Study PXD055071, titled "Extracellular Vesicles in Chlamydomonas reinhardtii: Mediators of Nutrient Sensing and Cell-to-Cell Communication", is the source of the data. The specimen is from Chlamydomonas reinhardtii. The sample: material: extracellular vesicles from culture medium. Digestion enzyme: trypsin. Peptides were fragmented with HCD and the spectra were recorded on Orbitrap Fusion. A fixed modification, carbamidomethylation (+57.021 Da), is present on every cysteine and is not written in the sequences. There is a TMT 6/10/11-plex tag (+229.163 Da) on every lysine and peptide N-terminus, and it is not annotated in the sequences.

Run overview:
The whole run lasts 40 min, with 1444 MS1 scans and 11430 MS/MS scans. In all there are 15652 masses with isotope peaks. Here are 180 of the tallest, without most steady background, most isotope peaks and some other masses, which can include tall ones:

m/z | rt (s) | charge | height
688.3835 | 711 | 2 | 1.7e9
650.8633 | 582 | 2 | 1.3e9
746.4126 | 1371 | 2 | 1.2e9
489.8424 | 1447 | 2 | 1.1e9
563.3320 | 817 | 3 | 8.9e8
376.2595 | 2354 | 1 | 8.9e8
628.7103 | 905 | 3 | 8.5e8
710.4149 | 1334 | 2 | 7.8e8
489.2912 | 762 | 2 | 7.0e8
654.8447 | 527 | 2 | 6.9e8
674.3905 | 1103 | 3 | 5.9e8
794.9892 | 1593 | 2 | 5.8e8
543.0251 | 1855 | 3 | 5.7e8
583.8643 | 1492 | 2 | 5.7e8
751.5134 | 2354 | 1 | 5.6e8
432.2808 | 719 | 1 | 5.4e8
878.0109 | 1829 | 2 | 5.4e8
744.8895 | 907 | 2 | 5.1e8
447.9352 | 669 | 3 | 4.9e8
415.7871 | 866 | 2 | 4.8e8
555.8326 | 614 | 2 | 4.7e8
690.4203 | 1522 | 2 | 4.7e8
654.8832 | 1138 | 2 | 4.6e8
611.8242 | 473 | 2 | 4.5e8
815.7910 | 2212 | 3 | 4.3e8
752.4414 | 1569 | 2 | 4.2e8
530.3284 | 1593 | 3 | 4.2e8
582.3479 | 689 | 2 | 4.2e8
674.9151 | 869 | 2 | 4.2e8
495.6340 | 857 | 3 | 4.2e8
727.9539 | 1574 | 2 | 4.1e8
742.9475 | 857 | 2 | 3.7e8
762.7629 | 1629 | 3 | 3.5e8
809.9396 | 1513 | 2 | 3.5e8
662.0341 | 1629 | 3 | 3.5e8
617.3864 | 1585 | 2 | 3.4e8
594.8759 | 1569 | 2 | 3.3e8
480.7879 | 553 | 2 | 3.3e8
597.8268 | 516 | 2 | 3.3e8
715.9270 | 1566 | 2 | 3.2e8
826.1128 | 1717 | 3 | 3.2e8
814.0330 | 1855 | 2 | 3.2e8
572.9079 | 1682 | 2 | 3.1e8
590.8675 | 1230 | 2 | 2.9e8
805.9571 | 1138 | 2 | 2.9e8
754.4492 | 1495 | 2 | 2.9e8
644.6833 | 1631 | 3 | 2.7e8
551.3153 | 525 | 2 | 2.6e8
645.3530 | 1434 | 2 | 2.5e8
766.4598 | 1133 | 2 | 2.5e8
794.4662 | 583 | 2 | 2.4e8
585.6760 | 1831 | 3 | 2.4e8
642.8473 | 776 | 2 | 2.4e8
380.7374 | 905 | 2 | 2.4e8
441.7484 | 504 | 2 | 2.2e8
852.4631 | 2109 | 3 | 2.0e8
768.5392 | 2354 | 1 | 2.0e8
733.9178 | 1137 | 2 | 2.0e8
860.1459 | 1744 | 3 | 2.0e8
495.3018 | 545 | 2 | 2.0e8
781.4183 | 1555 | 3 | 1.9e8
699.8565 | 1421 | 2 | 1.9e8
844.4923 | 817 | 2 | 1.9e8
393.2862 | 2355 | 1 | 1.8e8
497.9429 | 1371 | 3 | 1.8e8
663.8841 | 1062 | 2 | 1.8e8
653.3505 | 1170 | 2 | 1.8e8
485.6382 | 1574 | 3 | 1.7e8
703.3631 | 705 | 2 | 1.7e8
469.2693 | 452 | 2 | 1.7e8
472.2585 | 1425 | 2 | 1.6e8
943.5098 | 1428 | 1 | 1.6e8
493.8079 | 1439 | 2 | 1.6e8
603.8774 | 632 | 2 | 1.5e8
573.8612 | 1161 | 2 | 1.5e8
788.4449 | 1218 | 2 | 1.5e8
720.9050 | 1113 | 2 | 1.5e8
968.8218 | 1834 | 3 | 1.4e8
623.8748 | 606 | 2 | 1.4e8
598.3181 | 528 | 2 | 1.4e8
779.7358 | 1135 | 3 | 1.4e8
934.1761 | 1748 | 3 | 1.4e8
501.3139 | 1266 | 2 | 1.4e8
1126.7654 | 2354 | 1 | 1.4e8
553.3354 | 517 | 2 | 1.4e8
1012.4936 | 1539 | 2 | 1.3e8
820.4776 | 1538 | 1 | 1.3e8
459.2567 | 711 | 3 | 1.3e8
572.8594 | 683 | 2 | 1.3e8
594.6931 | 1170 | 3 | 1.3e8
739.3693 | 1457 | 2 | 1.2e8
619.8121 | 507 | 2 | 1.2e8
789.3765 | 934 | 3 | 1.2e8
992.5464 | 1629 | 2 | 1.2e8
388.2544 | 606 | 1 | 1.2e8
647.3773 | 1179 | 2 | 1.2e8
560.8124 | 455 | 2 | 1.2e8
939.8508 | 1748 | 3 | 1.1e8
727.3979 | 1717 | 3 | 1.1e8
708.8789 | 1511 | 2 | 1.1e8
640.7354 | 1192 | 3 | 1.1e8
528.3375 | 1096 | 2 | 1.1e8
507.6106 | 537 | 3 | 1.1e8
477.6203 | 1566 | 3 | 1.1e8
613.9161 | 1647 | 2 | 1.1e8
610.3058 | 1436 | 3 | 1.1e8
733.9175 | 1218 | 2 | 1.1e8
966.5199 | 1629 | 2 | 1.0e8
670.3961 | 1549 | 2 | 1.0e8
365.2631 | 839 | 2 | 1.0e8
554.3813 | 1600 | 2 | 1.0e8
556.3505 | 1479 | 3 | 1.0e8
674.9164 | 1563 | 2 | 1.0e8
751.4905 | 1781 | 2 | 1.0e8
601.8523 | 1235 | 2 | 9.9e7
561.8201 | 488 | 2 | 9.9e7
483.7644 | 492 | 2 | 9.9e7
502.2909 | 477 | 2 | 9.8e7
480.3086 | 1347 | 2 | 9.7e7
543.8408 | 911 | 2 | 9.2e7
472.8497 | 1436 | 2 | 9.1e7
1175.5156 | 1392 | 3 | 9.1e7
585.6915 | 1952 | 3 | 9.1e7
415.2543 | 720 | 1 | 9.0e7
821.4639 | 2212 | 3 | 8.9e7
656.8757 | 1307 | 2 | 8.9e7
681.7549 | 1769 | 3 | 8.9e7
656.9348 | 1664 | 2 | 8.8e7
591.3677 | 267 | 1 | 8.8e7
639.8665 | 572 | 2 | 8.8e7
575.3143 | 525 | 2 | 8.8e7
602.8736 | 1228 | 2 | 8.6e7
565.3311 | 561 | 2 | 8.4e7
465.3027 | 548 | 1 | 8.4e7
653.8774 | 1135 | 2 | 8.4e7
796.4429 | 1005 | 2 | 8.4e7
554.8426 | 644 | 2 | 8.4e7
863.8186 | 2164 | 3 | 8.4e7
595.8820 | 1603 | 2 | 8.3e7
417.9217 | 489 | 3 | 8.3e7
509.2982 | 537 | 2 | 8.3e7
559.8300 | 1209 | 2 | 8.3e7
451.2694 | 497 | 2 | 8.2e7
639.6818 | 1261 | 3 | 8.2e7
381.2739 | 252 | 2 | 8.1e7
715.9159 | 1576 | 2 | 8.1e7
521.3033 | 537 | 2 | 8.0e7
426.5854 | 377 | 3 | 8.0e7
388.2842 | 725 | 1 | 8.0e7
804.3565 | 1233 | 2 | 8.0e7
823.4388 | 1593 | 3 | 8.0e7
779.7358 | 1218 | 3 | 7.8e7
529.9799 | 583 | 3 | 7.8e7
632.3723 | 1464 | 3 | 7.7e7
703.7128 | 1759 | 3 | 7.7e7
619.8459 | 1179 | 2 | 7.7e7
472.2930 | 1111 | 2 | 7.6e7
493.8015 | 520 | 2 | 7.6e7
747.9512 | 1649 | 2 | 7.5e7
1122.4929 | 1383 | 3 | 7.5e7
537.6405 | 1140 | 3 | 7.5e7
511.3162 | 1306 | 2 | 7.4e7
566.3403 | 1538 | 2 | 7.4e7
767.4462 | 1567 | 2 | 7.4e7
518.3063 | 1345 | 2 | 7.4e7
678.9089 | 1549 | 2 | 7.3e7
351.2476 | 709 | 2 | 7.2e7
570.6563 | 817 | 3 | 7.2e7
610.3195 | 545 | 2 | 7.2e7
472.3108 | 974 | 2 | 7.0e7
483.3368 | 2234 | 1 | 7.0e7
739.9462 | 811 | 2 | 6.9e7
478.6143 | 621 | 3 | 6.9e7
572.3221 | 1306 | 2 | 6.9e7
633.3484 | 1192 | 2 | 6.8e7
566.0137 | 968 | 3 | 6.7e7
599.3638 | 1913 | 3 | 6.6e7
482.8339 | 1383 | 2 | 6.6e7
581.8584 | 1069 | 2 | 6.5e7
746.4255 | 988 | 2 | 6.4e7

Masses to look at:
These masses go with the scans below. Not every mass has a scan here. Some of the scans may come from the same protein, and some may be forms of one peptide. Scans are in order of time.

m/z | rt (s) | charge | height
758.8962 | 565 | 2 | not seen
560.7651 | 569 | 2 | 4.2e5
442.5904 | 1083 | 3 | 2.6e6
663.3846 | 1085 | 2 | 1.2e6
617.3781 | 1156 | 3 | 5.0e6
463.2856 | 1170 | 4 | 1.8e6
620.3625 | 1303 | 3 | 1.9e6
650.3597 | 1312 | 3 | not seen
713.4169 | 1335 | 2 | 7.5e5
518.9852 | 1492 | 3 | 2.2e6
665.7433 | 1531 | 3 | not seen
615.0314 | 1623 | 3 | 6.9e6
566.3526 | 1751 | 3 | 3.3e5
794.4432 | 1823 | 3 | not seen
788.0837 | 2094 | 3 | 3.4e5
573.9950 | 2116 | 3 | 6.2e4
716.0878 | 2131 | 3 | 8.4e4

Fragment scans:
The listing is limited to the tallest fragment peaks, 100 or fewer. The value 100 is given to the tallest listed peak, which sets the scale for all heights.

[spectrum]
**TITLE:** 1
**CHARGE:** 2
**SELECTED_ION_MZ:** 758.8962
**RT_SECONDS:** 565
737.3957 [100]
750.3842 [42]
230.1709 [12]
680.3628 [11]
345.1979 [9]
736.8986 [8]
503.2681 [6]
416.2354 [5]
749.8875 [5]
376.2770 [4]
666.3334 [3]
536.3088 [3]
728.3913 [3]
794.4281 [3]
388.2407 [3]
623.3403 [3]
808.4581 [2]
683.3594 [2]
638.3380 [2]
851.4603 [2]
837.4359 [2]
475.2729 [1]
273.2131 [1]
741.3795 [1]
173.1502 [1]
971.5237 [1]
Hits: no peptide assigned

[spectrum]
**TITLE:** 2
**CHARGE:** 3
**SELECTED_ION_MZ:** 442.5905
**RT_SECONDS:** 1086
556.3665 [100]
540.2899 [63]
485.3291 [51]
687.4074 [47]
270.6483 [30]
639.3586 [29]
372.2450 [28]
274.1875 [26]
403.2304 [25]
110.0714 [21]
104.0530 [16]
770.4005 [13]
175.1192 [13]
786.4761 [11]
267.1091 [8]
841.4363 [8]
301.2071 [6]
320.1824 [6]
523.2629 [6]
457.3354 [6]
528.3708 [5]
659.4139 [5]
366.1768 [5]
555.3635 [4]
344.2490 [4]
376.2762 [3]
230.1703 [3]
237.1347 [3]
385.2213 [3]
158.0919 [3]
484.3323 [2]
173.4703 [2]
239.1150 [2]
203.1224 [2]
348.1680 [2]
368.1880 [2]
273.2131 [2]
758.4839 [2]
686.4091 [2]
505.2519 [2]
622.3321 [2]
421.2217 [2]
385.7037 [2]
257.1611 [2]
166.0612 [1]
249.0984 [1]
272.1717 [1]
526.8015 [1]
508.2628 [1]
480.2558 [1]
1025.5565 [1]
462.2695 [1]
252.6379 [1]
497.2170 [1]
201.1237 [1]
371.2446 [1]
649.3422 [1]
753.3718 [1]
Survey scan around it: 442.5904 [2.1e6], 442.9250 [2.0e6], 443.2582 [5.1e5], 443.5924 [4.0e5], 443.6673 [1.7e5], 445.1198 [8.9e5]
Hits:
#1 AALAMVHEVR (0.99)
Interpreted peaks:
104.0530 → M immonium
110.0714 → H immonium
158.0919 → y1-NH3
175.1192 → y1
230.1703 → whole tag
237.1347 → int VH
239.1150 → int HE-CO
249.0984 → int HE-H2O
257.1611 → y2-NH3
267.1091 → int HE
270.6483 → y4^2+
273.2131 → a1
274.1875 → y2
301.2071 → b1
320.1824 → y5^2+
344.2490 → a2
348.1680 → int VHE-H2O
366.1768 → int VHE
372.2450 → b2
385.2213 → y3-H2O
385.7037 → y6^2+
403.2304 → y3
421.2217 → y7^2+
457.3354 → a3
462.2695 → b7^2+
485.3291 → b3
497.2170 → int MVHE
523.2629 → y4-NH3
528.3708 → a4
540.2899 → y4
556.3665 → b4
622.3321 → y5-NH3
639.3586 → y5
659.4139 → a5
687.4074 → b5
753.3718 → y6-NH3
758.4839 → a6
770.4005 → y6
786.4761 → b6
841.4363 → y7
1025.5565 → y9

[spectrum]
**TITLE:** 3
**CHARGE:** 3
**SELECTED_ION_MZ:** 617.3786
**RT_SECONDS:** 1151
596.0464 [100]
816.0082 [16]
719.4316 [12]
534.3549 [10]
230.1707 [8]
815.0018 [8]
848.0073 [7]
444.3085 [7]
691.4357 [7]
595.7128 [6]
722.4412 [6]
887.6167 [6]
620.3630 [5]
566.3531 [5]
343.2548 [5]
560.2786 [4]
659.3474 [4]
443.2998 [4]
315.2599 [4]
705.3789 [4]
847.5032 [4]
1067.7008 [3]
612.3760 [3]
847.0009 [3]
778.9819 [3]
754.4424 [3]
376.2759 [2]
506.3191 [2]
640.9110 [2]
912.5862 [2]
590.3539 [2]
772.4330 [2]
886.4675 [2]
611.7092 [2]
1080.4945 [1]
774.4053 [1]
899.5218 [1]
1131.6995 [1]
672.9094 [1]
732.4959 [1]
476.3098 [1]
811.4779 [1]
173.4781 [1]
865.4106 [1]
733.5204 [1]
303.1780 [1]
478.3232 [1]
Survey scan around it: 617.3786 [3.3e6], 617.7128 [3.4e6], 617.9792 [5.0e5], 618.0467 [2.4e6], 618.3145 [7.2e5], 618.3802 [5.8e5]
Hits:
#1 IYGGVPM(+15.99)PGKK (0.99)
Interpreted peaks:
230.1707 → whole tag
315.2599 → a1
343.2548 → b1
376.2759 → y1
444.3085 → y4^2+
478.3232 → a2
506.3191 → b2
534.3549 → y6-CH4SO^2+
566.3531 → y6^2+
596.0464 → prec-CH4SO^3+
611.7092 → prec-NH3^3+
620.3630 → b4
640.9110 → y9-CH4SO^2+
672.9094 → y9^2+
691.4357 → a5
719.4316 → b5
722.4412 → y10-CH4SO^2+
754.4424 → y10^2+
887.6167 → y4
899.5218 → b7-CH4SO
1067.7008 → y6-CH4SO
1131.6995 → y6
Probably co-isolated: FVNDCTNLVQEQR/3 at m/z 617.98, with y2 303.1780, b2 476.3098, y4 560.2786, b3 590.3539, y5 659.3474, b4 705.3789, y6 772.4330, b5 865.4106, b7 1080.4945

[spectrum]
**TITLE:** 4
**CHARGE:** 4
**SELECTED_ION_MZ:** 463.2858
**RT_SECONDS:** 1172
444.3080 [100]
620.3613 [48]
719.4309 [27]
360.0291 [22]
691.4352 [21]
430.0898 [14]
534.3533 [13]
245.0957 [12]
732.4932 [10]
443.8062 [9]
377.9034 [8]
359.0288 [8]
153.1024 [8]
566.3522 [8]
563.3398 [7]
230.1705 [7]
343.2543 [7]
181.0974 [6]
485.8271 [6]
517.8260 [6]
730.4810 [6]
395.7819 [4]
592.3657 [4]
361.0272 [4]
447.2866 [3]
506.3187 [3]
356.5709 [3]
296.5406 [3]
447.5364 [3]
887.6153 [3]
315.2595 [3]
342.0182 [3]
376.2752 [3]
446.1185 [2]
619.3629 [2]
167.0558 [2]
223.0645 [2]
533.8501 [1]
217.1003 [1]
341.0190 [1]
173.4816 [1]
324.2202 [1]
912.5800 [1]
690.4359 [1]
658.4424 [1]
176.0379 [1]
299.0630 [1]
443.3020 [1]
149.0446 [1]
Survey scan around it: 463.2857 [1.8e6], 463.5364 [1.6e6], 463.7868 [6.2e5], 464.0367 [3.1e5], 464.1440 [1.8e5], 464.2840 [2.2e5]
The same neutral mass as scan 3, in a different charge state and at about the same time. Shared peaks include that scan's b1, b2, b4, b5, y1, y4, y4^2+ and y6^2+.
Hits:
#1 IYGGVPM(+15.99)PGKK (0.99)
Interpreted peaks:
217.1003 → int PM(+15.99)-CO
230.1705 → whole tag
245.0957 → int PM(+15.99)
296.5406 → y4^3+
315.2595 → a1
343.2543 → b1
376.2752 → y1
377.9034 → y6^3+
395.7819 → y3^2+
444.3080 → y4^2+
447.2866 → prec-CH4SO^4+
447.5364 → prec-CH4SO^4+ isotope
485.8271 → y5-CH4SO^2+
506.3187 → b2
517.8260 → y5^2+
534.3533 → y6-CH4SO^2+
563.3398 → b3
566.3522 → y6^2+
592.3657 → a4
620.3613 → b4
691.4352 → a5
719.4309 → b5
887.6153 → y4

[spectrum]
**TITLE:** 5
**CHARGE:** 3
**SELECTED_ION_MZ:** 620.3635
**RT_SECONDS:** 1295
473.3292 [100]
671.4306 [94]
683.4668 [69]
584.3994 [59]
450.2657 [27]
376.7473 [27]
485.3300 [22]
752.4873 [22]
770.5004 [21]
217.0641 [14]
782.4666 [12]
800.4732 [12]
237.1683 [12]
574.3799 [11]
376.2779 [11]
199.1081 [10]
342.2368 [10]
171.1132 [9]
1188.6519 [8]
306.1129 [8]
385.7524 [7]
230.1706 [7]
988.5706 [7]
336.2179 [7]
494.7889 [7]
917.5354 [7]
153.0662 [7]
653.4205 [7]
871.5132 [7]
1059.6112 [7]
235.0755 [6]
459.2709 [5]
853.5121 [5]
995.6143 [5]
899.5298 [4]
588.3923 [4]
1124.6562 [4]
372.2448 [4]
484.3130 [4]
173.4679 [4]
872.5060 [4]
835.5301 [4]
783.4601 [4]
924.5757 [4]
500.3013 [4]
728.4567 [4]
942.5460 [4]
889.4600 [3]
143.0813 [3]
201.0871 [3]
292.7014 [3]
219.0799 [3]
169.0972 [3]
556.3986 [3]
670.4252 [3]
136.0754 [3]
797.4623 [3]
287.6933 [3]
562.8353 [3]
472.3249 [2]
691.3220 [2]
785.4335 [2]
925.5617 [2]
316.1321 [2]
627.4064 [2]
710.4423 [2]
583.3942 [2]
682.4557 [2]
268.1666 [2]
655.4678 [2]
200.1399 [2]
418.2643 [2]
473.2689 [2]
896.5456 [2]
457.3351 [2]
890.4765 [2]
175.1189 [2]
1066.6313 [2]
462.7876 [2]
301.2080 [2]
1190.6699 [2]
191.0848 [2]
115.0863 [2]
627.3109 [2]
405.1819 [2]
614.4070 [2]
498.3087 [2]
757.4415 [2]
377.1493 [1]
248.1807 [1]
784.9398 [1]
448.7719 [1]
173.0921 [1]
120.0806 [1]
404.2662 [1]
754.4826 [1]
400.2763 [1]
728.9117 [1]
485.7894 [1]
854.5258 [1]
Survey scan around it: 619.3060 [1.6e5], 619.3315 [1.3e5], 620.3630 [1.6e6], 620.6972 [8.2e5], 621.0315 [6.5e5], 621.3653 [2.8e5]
Hits:
#1 AALVVSM(+15.99)AAEPTPK (0.99)
Interpreted peaks:
115.0863 → int AA-CO
143.0813 → int AA
171.1132 → int PT-CO
173.0921 → int AE-CO
191.0848 → int M(+15.99)A-CO
199.1081 → int PT
201.0871 → int AE
217.0641 → int SM(+15.99)-H2O
219.0799 → int M(+15.99)A
230.1706 → whole tag
235.0755 → int SM(+15.99)
237.1683 → y2^2+
287.6933 → y3^2+
301.2080 → b1
306.1129 → int SM(+15.99)A
336.2179 → y4^2+
372.2448 → b2
376.2779 → y1
377.1493 → int SM(+15.99)AA
405.1819 → int VSM(+15.99)A
457.3351 → a3
473.3292 → y2
485.3300 → b3
574.3799 → y3
584.3994 → b4
653.4205 → y4-H2O
655.4678 → a5
671.4306 → y4
683.4668 → b5
752.4873 → b6-H2O
770.5004 → b6
782.4666 → y5-H2O
800.4732 → y5
871.5132 → y6
899.5298 → b7-H2O
917.5354 → b7
924.5757 → b8-CH4SO
942.5460 → y7
988.5706 → b8
995.6143 → b9-CH4SO
1059.6112 → b9
1124.6562 → b10-CH4SO
1188.6519 → b10

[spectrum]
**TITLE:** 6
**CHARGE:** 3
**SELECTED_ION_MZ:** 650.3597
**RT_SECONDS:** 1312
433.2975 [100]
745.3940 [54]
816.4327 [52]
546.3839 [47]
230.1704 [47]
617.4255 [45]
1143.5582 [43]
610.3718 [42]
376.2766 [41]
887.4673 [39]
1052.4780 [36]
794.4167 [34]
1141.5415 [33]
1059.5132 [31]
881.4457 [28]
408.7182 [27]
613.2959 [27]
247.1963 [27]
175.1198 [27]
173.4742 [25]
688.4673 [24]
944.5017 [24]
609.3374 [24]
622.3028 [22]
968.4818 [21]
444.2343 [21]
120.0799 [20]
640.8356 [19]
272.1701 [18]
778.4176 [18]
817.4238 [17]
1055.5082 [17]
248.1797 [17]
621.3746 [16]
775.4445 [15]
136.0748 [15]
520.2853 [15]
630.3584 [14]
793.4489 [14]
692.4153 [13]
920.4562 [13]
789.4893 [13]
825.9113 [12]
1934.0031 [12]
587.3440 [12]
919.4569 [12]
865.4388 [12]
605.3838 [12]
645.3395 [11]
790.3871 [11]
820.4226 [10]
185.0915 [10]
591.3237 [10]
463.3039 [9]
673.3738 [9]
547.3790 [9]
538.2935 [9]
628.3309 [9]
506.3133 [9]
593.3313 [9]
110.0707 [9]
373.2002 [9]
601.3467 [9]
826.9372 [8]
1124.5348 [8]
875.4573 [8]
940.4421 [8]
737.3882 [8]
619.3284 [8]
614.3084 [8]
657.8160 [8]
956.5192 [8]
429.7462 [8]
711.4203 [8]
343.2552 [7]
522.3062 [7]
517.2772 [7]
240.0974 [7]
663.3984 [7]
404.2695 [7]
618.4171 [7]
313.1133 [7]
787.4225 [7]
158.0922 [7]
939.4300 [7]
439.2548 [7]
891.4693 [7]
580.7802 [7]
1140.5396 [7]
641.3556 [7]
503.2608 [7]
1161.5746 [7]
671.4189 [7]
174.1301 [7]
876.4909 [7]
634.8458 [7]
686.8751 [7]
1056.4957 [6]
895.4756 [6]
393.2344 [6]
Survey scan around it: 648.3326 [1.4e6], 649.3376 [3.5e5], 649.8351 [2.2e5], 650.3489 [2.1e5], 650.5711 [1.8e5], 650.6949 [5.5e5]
Hits:
#1 TDALDAAGN(+0.98)TTAAIGK (0.98)
Interpreted peaks:
230.1704 → whole tag
376.2766 → y1
433.2975 → y2
517.2772 → b3
546.3839 → y3
617.4255 → y4
630.3584 → b4
671.4189 → y5-NH3
688.4673 → y5
745.3940 → b5
789.4893 → y6
816.4327 → b6
887.4673 → b7
944.5017 → b8
1059.5132 → b9
1143.5582 → b10-NH3

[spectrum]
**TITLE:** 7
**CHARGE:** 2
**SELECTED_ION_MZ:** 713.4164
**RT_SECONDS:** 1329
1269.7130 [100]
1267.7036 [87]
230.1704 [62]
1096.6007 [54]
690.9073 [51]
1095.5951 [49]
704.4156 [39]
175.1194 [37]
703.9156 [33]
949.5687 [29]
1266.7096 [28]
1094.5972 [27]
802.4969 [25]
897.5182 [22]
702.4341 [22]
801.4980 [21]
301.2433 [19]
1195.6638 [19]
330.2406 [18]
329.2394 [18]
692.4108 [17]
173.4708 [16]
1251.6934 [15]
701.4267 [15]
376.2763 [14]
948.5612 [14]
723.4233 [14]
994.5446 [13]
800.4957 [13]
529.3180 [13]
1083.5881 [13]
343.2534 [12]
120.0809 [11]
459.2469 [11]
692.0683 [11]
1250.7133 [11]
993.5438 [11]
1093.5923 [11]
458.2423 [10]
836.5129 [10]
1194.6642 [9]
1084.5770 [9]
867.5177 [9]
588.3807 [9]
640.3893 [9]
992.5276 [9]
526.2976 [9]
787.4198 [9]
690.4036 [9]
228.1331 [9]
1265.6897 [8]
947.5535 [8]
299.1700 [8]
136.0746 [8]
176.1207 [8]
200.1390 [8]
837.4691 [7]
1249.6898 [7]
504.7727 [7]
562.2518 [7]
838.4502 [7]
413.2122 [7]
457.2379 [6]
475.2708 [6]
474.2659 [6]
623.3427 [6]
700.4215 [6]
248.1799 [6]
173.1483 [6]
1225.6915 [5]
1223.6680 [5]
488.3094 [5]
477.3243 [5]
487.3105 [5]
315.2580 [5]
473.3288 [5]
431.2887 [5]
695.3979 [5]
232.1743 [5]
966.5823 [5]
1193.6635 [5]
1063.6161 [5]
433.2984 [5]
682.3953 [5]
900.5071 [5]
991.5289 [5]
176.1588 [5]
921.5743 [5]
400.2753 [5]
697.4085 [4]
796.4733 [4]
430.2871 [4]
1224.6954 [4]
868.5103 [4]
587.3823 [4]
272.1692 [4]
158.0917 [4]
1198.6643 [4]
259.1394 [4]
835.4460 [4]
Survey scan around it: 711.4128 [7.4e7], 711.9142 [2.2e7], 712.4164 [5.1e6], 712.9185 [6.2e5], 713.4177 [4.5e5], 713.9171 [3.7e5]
Hits:
#1 LGQ(+0.98)PAVAVVADR (0.99)
Interpreted peaks:
158.0917 → y1-NH3
175.1194 → y1
176.1207 → y1 isotope
230.1704 → whole tag
315.2580 → a1
343.2534 → b1
400.2753 → b2
504.7727 → y10-H2O^2+
529.3180 → b3
697.4085 → b5
704.4156 → prec-H2O^2+
796.4733 → b6
867.5177 → b7
897.5182 → y9
948.5612 → b8-H2O
949.5687 → b8-NH3
966.5823 → b8
1083.5881 → y11
1251.6934 → b11

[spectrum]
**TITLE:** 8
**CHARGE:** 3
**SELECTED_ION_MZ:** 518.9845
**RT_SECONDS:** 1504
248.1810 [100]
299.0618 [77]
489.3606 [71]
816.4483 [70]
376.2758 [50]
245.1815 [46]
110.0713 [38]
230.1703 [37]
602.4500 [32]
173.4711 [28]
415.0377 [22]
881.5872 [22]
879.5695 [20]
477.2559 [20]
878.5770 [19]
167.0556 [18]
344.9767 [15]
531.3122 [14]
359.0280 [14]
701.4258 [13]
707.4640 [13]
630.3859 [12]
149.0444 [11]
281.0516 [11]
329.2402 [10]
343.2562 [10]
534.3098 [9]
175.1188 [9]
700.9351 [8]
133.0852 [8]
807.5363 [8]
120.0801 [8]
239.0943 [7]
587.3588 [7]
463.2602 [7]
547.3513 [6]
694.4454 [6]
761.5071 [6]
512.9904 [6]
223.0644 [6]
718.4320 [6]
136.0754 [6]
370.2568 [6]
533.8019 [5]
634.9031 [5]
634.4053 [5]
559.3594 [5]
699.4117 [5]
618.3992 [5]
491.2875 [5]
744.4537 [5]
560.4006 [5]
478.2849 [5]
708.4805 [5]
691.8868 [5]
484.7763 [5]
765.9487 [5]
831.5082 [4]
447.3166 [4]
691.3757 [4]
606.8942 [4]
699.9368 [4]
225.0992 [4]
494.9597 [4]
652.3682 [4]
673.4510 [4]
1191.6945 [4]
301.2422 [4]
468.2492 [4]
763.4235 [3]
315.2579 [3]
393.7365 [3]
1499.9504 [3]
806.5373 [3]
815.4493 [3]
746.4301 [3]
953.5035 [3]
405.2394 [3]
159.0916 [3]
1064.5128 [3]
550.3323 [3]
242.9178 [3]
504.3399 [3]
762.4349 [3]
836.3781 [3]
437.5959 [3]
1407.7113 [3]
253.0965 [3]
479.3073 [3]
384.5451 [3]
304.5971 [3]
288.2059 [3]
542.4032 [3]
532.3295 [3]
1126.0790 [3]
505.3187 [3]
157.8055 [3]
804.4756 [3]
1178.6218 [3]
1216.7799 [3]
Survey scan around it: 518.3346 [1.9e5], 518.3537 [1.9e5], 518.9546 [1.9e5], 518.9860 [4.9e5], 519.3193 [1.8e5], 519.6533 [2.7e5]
Hits:
#1 GPFVADHLLK (0.98)
Interpreted peaks:
110.0713 → H immonium
120.0801 → F immonium
230.1703 → whole tag
245.1815 → y2^2+
370.2568 → y4^2+
376.2758 → y1
468.2492 → b7-H2O^2+
477.2559 → b7^2+
489.3606 → y2
512.9904 → prec-H2O^3+
531.3122 → b3
533.8019 → b8^2+
602.4500 → y3
630.3859 → b4
701.4258 → b5
816.4483 → b6
953.5035 → b7

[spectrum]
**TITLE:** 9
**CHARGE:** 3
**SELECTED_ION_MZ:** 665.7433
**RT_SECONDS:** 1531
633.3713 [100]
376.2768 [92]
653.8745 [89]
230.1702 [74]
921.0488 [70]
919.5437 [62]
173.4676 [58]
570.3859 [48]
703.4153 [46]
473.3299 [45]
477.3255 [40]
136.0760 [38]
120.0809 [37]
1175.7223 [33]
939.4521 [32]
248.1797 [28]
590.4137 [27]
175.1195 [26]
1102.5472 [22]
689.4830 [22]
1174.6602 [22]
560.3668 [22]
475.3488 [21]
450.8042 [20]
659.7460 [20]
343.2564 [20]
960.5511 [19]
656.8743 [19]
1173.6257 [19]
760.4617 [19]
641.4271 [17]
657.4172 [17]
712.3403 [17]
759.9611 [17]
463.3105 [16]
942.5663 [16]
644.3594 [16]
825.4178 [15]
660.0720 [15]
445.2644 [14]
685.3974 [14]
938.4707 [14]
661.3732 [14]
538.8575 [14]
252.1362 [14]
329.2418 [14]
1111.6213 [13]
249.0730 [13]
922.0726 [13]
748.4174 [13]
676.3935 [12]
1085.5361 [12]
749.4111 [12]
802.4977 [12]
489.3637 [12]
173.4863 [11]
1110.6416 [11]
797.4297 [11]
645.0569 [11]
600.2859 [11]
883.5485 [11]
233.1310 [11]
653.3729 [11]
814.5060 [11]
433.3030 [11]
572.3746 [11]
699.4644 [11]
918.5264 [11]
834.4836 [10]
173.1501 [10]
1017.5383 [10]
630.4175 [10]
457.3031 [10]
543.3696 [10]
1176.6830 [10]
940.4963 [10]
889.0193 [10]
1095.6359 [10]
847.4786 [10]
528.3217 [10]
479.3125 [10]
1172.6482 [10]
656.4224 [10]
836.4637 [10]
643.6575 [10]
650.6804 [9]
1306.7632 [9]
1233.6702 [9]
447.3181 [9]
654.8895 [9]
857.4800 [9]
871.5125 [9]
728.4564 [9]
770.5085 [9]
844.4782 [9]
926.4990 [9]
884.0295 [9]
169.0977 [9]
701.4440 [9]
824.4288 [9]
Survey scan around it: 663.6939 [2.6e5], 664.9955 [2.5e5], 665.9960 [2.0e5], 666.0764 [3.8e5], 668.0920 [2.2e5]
Hits:
#1 LKAEGFSDVITK (0.99)
Interpreted peaks:
120.0809 → F immonium
230.1702 → whole tag
343.2564 → b1
376.2768 → y1
450.8042 → b4^2+
477.3255 → y2
479.3125 → b5^2+
590.4137 → y3
653.8745 → b8^2+
659.7460 → prec-H2O^3+
660.0720 → prec-NH3^3+
689.4830 → y4
703.4153 → b9^2+
759.9611 → b10^2+
760.4617 → b10^2+ isotope
1095.6359 → y8
1306.7632 → b8

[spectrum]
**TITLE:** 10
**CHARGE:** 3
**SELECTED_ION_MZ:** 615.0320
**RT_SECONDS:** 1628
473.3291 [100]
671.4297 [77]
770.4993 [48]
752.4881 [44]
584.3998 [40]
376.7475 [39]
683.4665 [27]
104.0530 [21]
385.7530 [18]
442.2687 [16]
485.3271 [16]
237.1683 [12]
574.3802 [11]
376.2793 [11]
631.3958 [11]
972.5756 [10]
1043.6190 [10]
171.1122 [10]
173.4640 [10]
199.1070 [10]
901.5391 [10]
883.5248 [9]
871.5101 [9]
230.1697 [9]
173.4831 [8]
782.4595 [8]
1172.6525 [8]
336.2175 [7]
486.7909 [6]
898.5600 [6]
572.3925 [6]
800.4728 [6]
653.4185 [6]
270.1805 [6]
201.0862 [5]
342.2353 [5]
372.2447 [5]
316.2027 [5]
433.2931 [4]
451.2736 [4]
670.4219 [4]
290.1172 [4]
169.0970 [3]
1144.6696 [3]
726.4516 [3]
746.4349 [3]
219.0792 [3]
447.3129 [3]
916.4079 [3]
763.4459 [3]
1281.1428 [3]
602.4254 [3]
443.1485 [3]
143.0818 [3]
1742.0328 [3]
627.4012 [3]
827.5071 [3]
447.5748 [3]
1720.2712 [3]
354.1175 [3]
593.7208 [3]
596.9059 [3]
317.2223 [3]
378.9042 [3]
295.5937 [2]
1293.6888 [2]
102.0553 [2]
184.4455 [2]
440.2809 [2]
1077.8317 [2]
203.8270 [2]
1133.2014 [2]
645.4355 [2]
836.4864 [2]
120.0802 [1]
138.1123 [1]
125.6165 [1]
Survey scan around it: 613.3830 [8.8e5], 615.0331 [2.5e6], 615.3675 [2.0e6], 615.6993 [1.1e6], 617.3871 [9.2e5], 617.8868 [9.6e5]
Relative to scan 5, this peptide measures about 15.99 Da lighter. The peaks in common include that scan's y1, y2, y2^2+, y3, y4, y4^2+, y5 and y6. Moved by the same mass: that scan's b7 to 901.5391, b8 to 972.5756, b9 to 1043.6190, b10 to 1172.6525.
Hits:
#1 AALVVSMAAEPTPK (0.99)
Interpreted peaks:
102.0553 → E immonium
104.0530 → M immonium
143.0818 → int AA
171.1122 → int PT-CO
199.1070 → int PT
201.0862 → int AE
219.0792 → int SM
230.1697 → whole tag
237.1683 → y2^2+
290.1172 → int SMA
336.2175 → y4^2+
372.2447 → b2
376.2793 → y1
473.3291 → y2
485.3271 → b3
574.3802 → y3
584.3998 → b4
653.4185 → y4-H2O
671.4297 → y4
683.4665 → b5
752.4881 → b6-H2O
770.4993 → b6
782.4595 → y5-H2O
800.4728 → y5
871.5101 → y6
883.5248 → b7-H2O
901.5391 → b7
972.5756 → b8
1043.6190 → b9
1172.6525 → b10

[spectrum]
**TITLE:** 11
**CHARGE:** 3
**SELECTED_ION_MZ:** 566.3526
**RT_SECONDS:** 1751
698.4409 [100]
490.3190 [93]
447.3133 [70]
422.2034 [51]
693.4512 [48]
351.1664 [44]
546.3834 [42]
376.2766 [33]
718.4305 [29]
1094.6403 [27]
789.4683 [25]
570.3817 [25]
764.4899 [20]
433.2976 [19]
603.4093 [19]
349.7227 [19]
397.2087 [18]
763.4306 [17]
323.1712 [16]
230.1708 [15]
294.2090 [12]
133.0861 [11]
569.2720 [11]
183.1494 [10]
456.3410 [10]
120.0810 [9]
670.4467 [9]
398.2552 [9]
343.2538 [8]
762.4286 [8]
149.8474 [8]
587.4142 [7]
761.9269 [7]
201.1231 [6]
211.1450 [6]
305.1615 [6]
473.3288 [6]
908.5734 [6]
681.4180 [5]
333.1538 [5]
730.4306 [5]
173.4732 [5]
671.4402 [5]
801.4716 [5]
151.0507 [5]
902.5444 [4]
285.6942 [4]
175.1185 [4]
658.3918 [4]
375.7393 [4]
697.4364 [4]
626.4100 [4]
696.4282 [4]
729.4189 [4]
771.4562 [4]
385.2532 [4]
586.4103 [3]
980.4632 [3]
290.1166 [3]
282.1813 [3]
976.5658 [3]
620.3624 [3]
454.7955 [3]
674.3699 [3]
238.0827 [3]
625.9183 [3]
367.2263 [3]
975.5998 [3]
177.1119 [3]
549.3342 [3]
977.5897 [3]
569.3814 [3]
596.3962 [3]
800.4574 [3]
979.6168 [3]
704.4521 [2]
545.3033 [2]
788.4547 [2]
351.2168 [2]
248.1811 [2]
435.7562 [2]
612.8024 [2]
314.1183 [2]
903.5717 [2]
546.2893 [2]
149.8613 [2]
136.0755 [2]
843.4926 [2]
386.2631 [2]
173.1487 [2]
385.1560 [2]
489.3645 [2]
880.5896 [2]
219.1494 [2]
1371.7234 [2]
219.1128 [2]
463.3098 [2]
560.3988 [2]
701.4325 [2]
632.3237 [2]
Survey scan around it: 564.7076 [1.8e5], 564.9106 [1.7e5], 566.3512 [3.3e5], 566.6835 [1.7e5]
Hits:
#1 ILNQPLADIGGK (0.99)
Interpreted peaks:
230.1708 → whole tag
282.1813 → int PLA
343.2538 → b1
376.2766 → y1
397.2087 → int PLAD
433.2976 → y2
456.3410 → b2
490.3190 → y3
570.3817 → b3
603.4093 → y4
670.4467 → a4
681.4180 → b4-NH3
698.4409 → b4
718.4305 → y5
771.4562 → y6-H2O
789.4683 → y6
902.5444 → y7
908.5734 → b6
979.6168 → b7
1094.6403 → b8

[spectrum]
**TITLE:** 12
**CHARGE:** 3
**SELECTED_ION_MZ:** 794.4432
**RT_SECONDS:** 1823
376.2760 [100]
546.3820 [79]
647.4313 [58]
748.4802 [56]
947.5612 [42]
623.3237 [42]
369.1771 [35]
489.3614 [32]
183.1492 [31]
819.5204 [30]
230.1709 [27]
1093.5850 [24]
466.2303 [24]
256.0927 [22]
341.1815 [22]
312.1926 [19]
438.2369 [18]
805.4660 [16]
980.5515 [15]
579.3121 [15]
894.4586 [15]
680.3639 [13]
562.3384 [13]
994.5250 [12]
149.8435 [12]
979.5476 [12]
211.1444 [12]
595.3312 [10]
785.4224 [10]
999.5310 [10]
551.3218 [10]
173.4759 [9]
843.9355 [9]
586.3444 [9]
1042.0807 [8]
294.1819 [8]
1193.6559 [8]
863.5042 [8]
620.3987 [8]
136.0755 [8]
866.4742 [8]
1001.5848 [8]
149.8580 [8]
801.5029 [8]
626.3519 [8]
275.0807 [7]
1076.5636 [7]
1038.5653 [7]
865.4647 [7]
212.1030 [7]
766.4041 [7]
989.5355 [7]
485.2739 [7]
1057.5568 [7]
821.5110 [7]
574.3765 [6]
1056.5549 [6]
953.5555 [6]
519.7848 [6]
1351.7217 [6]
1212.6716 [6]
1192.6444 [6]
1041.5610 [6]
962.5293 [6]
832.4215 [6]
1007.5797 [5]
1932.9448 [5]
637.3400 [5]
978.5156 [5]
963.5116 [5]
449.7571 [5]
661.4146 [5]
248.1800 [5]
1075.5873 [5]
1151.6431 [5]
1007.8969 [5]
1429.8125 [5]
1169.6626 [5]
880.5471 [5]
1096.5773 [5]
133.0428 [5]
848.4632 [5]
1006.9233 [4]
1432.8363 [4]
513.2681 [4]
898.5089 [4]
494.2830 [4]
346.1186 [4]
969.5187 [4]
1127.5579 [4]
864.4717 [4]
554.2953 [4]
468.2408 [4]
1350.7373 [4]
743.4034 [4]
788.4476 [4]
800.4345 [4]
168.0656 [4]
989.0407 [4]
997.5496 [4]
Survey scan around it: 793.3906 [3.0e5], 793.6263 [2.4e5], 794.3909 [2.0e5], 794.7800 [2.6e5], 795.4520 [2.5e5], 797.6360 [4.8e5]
Hits:
#1 HFVDGLASLPNPVGSVADK (0.99)
Interpreted peaks:
230.1709 → whole tag
376.2760 → y1
449.7571 → b6^2+
485.2739 → b7^2+
519.7848 → b8-H2O^2+
562.3384 → y3
661.4146 → y4
785.4224 → b5
788.4476 → prec-H2O^3+
805.4660 → y6
898.5089 → b6
969.5187 → b7
994.5250 → b18-H2O^2+
999.5310 → y18-NH3^2+
1001.5848 → y8
1038.5653 → b8-H2O
1056.5549 → b8
1057.5568 → b8 isotope
1151.6431 → b9-H2O
1169.6626 → b9
1212.6716 → y10

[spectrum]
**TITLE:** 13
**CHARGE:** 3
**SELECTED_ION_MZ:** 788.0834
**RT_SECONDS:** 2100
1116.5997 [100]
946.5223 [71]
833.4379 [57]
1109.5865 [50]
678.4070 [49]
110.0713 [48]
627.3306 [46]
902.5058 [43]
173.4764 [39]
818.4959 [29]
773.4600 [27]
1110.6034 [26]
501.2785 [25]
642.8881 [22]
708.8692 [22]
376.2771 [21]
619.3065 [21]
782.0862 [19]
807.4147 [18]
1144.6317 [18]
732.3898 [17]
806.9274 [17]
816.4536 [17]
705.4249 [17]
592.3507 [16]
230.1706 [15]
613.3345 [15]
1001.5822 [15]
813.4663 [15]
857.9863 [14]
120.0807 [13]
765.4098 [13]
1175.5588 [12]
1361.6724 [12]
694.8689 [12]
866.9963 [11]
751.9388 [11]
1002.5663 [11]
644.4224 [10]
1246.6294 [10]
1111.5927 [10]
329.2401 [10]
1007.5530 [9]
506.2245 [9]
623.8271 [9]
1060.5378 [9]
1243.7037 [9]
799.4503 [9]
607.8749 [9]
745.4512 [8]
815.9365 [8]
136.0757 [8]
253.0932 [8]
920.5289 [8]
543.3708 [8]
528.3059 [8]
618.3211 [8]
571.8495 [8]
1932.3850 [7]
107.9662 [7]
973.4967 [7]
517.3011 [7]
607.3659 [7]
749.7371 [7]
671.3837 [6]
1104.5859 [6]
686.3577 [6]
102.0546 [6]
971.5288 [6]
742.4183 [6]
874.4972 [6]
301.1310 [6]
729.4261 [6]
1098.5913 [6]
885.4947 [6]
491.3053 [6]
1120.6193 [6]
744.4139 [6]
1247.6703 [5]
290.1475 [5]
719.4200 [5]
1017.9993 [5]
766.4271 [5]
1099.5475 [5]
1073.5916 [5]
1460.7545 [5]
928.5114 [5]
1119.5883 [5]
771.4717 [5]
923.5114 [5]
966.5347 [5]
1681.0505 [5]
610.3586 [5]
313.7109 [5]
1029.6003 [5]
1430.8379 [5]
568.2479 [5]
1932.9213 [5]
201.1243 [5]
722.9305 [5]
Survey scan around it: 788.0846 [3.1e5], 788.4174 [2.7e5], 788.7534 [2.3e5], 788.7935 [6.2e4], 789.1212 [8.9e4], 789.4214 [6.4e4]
Hits:
#1 VLTTEEVDHYLTIISERD (0.99)
Interpreted peaks:
102.0546 → E immonium
110.0713 → H immonium
136.0757 → Y immonium
201.1243 → int IS
230.1706 → whole tag
253.0932 → int DH
290.1475 → y2
301.1310 → int HY
329.2401 → b1
506.2245 → y4
543.3708 → b3
618.3211 → b9-H2O^2+
619.3065 → y5
623.8271 → y10^2+
627.3306 → b9^2+
644.4224 → b4
708.8692 → b10^2+
732.3898 → y6
765.4098 → b11^2+
773.4600 → b5
782.0862 → prec-H2O^3+
806.9274 → b12-H2O^2+
815.9365 → b12^2+
833.4379 → y7
902.5058 → b6
928.5114 → y8-H2O
946.5223 → y8
1001.5822 → b7
1098.5913 → b8-H2O
1109.5865 → y9
1116.5997 → b8
1246.6294 → y10
1361.6724 → y11
1460.7545 → y12

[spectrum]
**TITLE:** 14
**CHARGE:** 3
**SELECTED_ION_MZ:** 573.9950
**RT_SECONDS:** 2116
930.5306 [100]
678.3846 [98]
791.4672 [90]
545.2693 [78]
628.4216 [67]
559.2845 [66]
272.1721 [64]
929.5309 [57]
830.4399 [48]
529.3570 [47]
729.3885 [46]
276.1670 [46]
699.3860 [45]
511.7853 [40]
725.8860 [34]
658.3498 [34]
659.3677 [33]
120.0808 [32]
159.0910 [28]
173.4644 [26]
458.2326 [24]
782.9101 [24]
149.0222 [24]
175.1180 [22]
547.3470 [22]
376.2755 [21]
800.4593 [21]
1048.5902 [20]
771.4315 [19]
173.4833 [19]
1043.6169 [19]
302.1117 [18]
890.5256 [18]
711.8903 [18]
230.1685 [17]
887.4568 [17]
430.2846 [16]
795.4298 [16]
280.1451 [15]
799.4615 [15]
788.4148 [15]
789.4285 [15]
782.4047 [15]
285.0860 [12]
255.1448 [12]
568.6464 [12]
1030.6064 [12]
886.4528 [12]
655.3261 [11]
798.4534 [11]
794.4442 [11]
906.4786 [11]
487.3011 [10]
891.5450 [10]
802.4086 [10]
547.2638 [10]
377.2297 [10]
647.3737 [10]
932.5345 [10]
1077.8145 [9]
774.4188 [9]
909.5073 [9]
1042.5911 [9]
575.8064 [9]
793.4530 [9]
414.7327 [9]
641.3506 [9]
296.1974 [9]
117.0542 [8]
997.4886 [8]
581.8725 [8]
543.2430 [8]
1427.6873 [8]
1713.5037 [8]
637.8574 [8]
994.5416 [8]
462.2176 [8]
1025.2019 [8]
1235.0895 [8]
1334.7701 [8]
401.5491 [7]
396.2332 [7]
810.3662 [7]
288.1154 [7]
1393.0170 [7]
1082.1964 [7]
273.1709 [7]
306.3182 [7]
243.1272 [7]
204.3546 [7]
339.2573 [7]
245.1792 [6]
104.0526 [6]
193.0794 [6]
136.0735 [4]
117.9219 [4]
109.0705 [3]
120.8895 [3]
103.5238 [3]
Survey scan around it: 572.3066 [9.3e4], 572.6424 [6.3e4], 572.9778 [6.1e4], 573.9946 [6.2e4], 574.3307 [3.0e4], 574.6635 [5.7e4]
Hits:
#1 FIGMLVTGLPADTR (0.99)
Interpreted peaks:
104.0526 → M immonium
120.0808 → F immonium
175.1180 → y1
230.1685 → whole tag
276.1670 → y2
280.1451 → y5^2+
547.3470 → b3
559.2845 → y5
678.3846 → b4
729.3885 → y7
791.4672 → b5
830.4399 → y8
890.5256 → b6
1030.6064 → b8-H2O
1042.5911 → y10

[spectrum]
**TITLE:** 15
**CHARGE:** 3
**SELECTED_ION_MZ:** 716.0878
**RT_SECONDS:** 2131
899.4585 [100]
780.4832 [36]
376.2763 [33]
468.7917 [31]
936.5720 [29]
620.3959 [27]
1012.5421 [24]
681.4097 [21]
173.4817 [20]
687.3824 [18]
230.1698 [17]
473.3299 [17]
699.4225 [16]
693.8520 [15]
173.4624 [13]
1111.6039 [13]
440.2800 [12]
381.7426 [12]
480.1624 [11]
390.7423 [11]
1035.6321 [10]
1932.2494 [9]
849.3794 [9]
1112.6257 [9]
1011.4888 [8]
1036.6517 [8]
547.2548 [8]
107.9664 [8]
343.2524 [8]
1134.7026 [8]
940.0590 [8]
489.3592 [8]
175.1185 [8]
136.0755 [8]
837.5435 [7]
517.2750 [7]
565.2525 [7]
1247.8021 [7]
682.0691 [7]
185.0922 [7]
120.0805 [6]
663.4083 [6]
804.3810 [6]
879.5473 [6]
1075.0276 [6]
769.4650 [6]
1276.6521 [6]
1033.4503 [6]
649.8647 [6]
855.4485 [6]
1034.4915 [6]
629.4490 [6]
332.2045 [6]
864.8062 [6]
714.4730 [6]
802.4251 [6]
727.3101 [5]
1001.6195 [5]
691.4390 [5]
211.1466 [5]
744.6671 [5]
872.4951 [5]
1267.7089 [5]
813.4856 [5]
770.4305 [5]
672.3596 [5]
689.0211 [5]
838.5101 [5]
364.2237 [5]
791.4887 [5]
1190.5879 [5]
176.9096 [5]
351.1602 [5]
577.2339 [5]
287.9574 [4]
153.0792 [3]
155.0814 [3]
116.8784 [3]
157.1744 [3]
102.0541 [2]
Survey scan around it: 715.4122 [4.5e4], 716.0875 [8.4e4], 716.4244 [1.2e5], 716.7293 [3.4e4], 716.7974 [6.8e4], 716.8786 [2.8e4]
Hits:
#1 LPPGSVVGVVLPDVAAAAER (0.99)
Interpreted peaks:
102.0541 → E immonium
175.1185 → y1
230.1698 → whole tag
343.2524 → b1
517.2750 → y5
663.4083 → b5-H2O
681.4097 → b5
687.3824 → y7
780.4832 → b6
879.5473 → b7
899.4585 → y9
936.5720 → b8
1012.5421 → y10
1035.6321 → b9
1111.6039 → y11
1134.7026 → b10
1247.8021 → b11
1267.7089 → y13

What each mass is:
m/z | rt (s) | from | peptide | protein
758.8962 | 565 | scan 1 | not assigned | -
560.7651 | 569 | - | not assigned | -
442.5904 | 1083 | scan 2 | AALAMVHEVR | H(+)-exporting diphosphatase (A8J0B0)
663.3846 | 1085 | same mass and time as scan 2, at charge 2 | AALAMVHEVR | H(+)-exporting diphosphatase (A8J0B0)
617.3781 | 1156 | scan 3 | IYGGVPM(+15.99)PGKK | Fungal lipase-type domain-containing protein (A0A2K3DE56)
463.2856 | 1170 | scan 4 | IYGGVPM(+15.99)PGKK | Fungal lipase-type domain-containing protein (A0A2K3DE56)
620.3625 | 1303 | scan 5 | AALVVSM(+15.99)AAEPTPK | Fungal lipase-type domain-containing protein (A0A2K3DE56)
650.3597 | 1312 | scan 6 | TDALDAAGN(+0.98)TTAAIGK | H(+)-exporting diphosphatase (A8J0B0)
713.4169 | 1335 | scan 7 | LGQ(+0.98)PAVAVVADR | Fungal lipase-type domain-containing protein (A0A2K3DE56)
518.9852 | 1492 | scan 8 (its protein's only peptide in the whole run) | GPFVADHLLK | rps19 (rests on one peptide)
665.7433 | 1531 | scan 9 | LKAEGFSDVITK | Amine oxidase domain-containing protein (A0A2K3D5G7)
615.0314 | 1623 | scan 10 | AALVVSMAAEPTPK | Fungal lipase-type domain-containing protein (A0A2K3DE56)
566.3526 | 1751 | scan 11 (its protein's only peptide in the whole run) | ILNQPLADIGGK | Porphobilinogen deaminase, chloroplastic (A8JFB1) (rests on one peptide)
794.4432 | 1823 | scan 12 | HFVDGLASLPNPVGSVADK | Amine oxidase domain-containing protein (A0A2K3D5G7)
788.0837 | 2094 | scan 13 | VLTTEEVDHYLTIISERD | Proteasome subunit alpha type (A8IRE2)
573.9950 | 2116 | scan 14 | FIGMLVTGLPADTR | Proteasome subunit alpha type (A8IRE2)
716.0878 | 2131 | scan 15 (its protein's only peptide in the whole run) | LPPGSVVGVVLPDVAAAAER | VOC domain-containing protein (A0A2K3DEY0) (rests on one peptide)

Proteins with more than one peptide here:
- Scans 2 and 6: 2 peptides of H(+)-exporting diphosphatase (CHLRE_09g394436v5, A8J0B0). These scans cover residues 515-530 and 591-600 of its 763 residues.
- Scans 3, 4, 5, 7 and 10: 3 peptides of Fungal lipase-type domain-containing protein (CHLRE_09g390615v5, A0A2K3DE56). These scans cover residues 149-162, 178-189 and 283-293 of its 483 residues.
- Scans 9 and 12: 2 peptides of Amine oxidase domain-containing protein (CHLRE_12g560900v5, A0A2K3D5G7). These scans cover residues 148-166 and 196-207 of its 467 residues.
- Scans 13 and 14: 2 peptides of Proteasome subunit alpha type (CHLRE_17g705400v5, A8IRE2). These scans cover residues 74-87 and 232-249 of its 249 residues.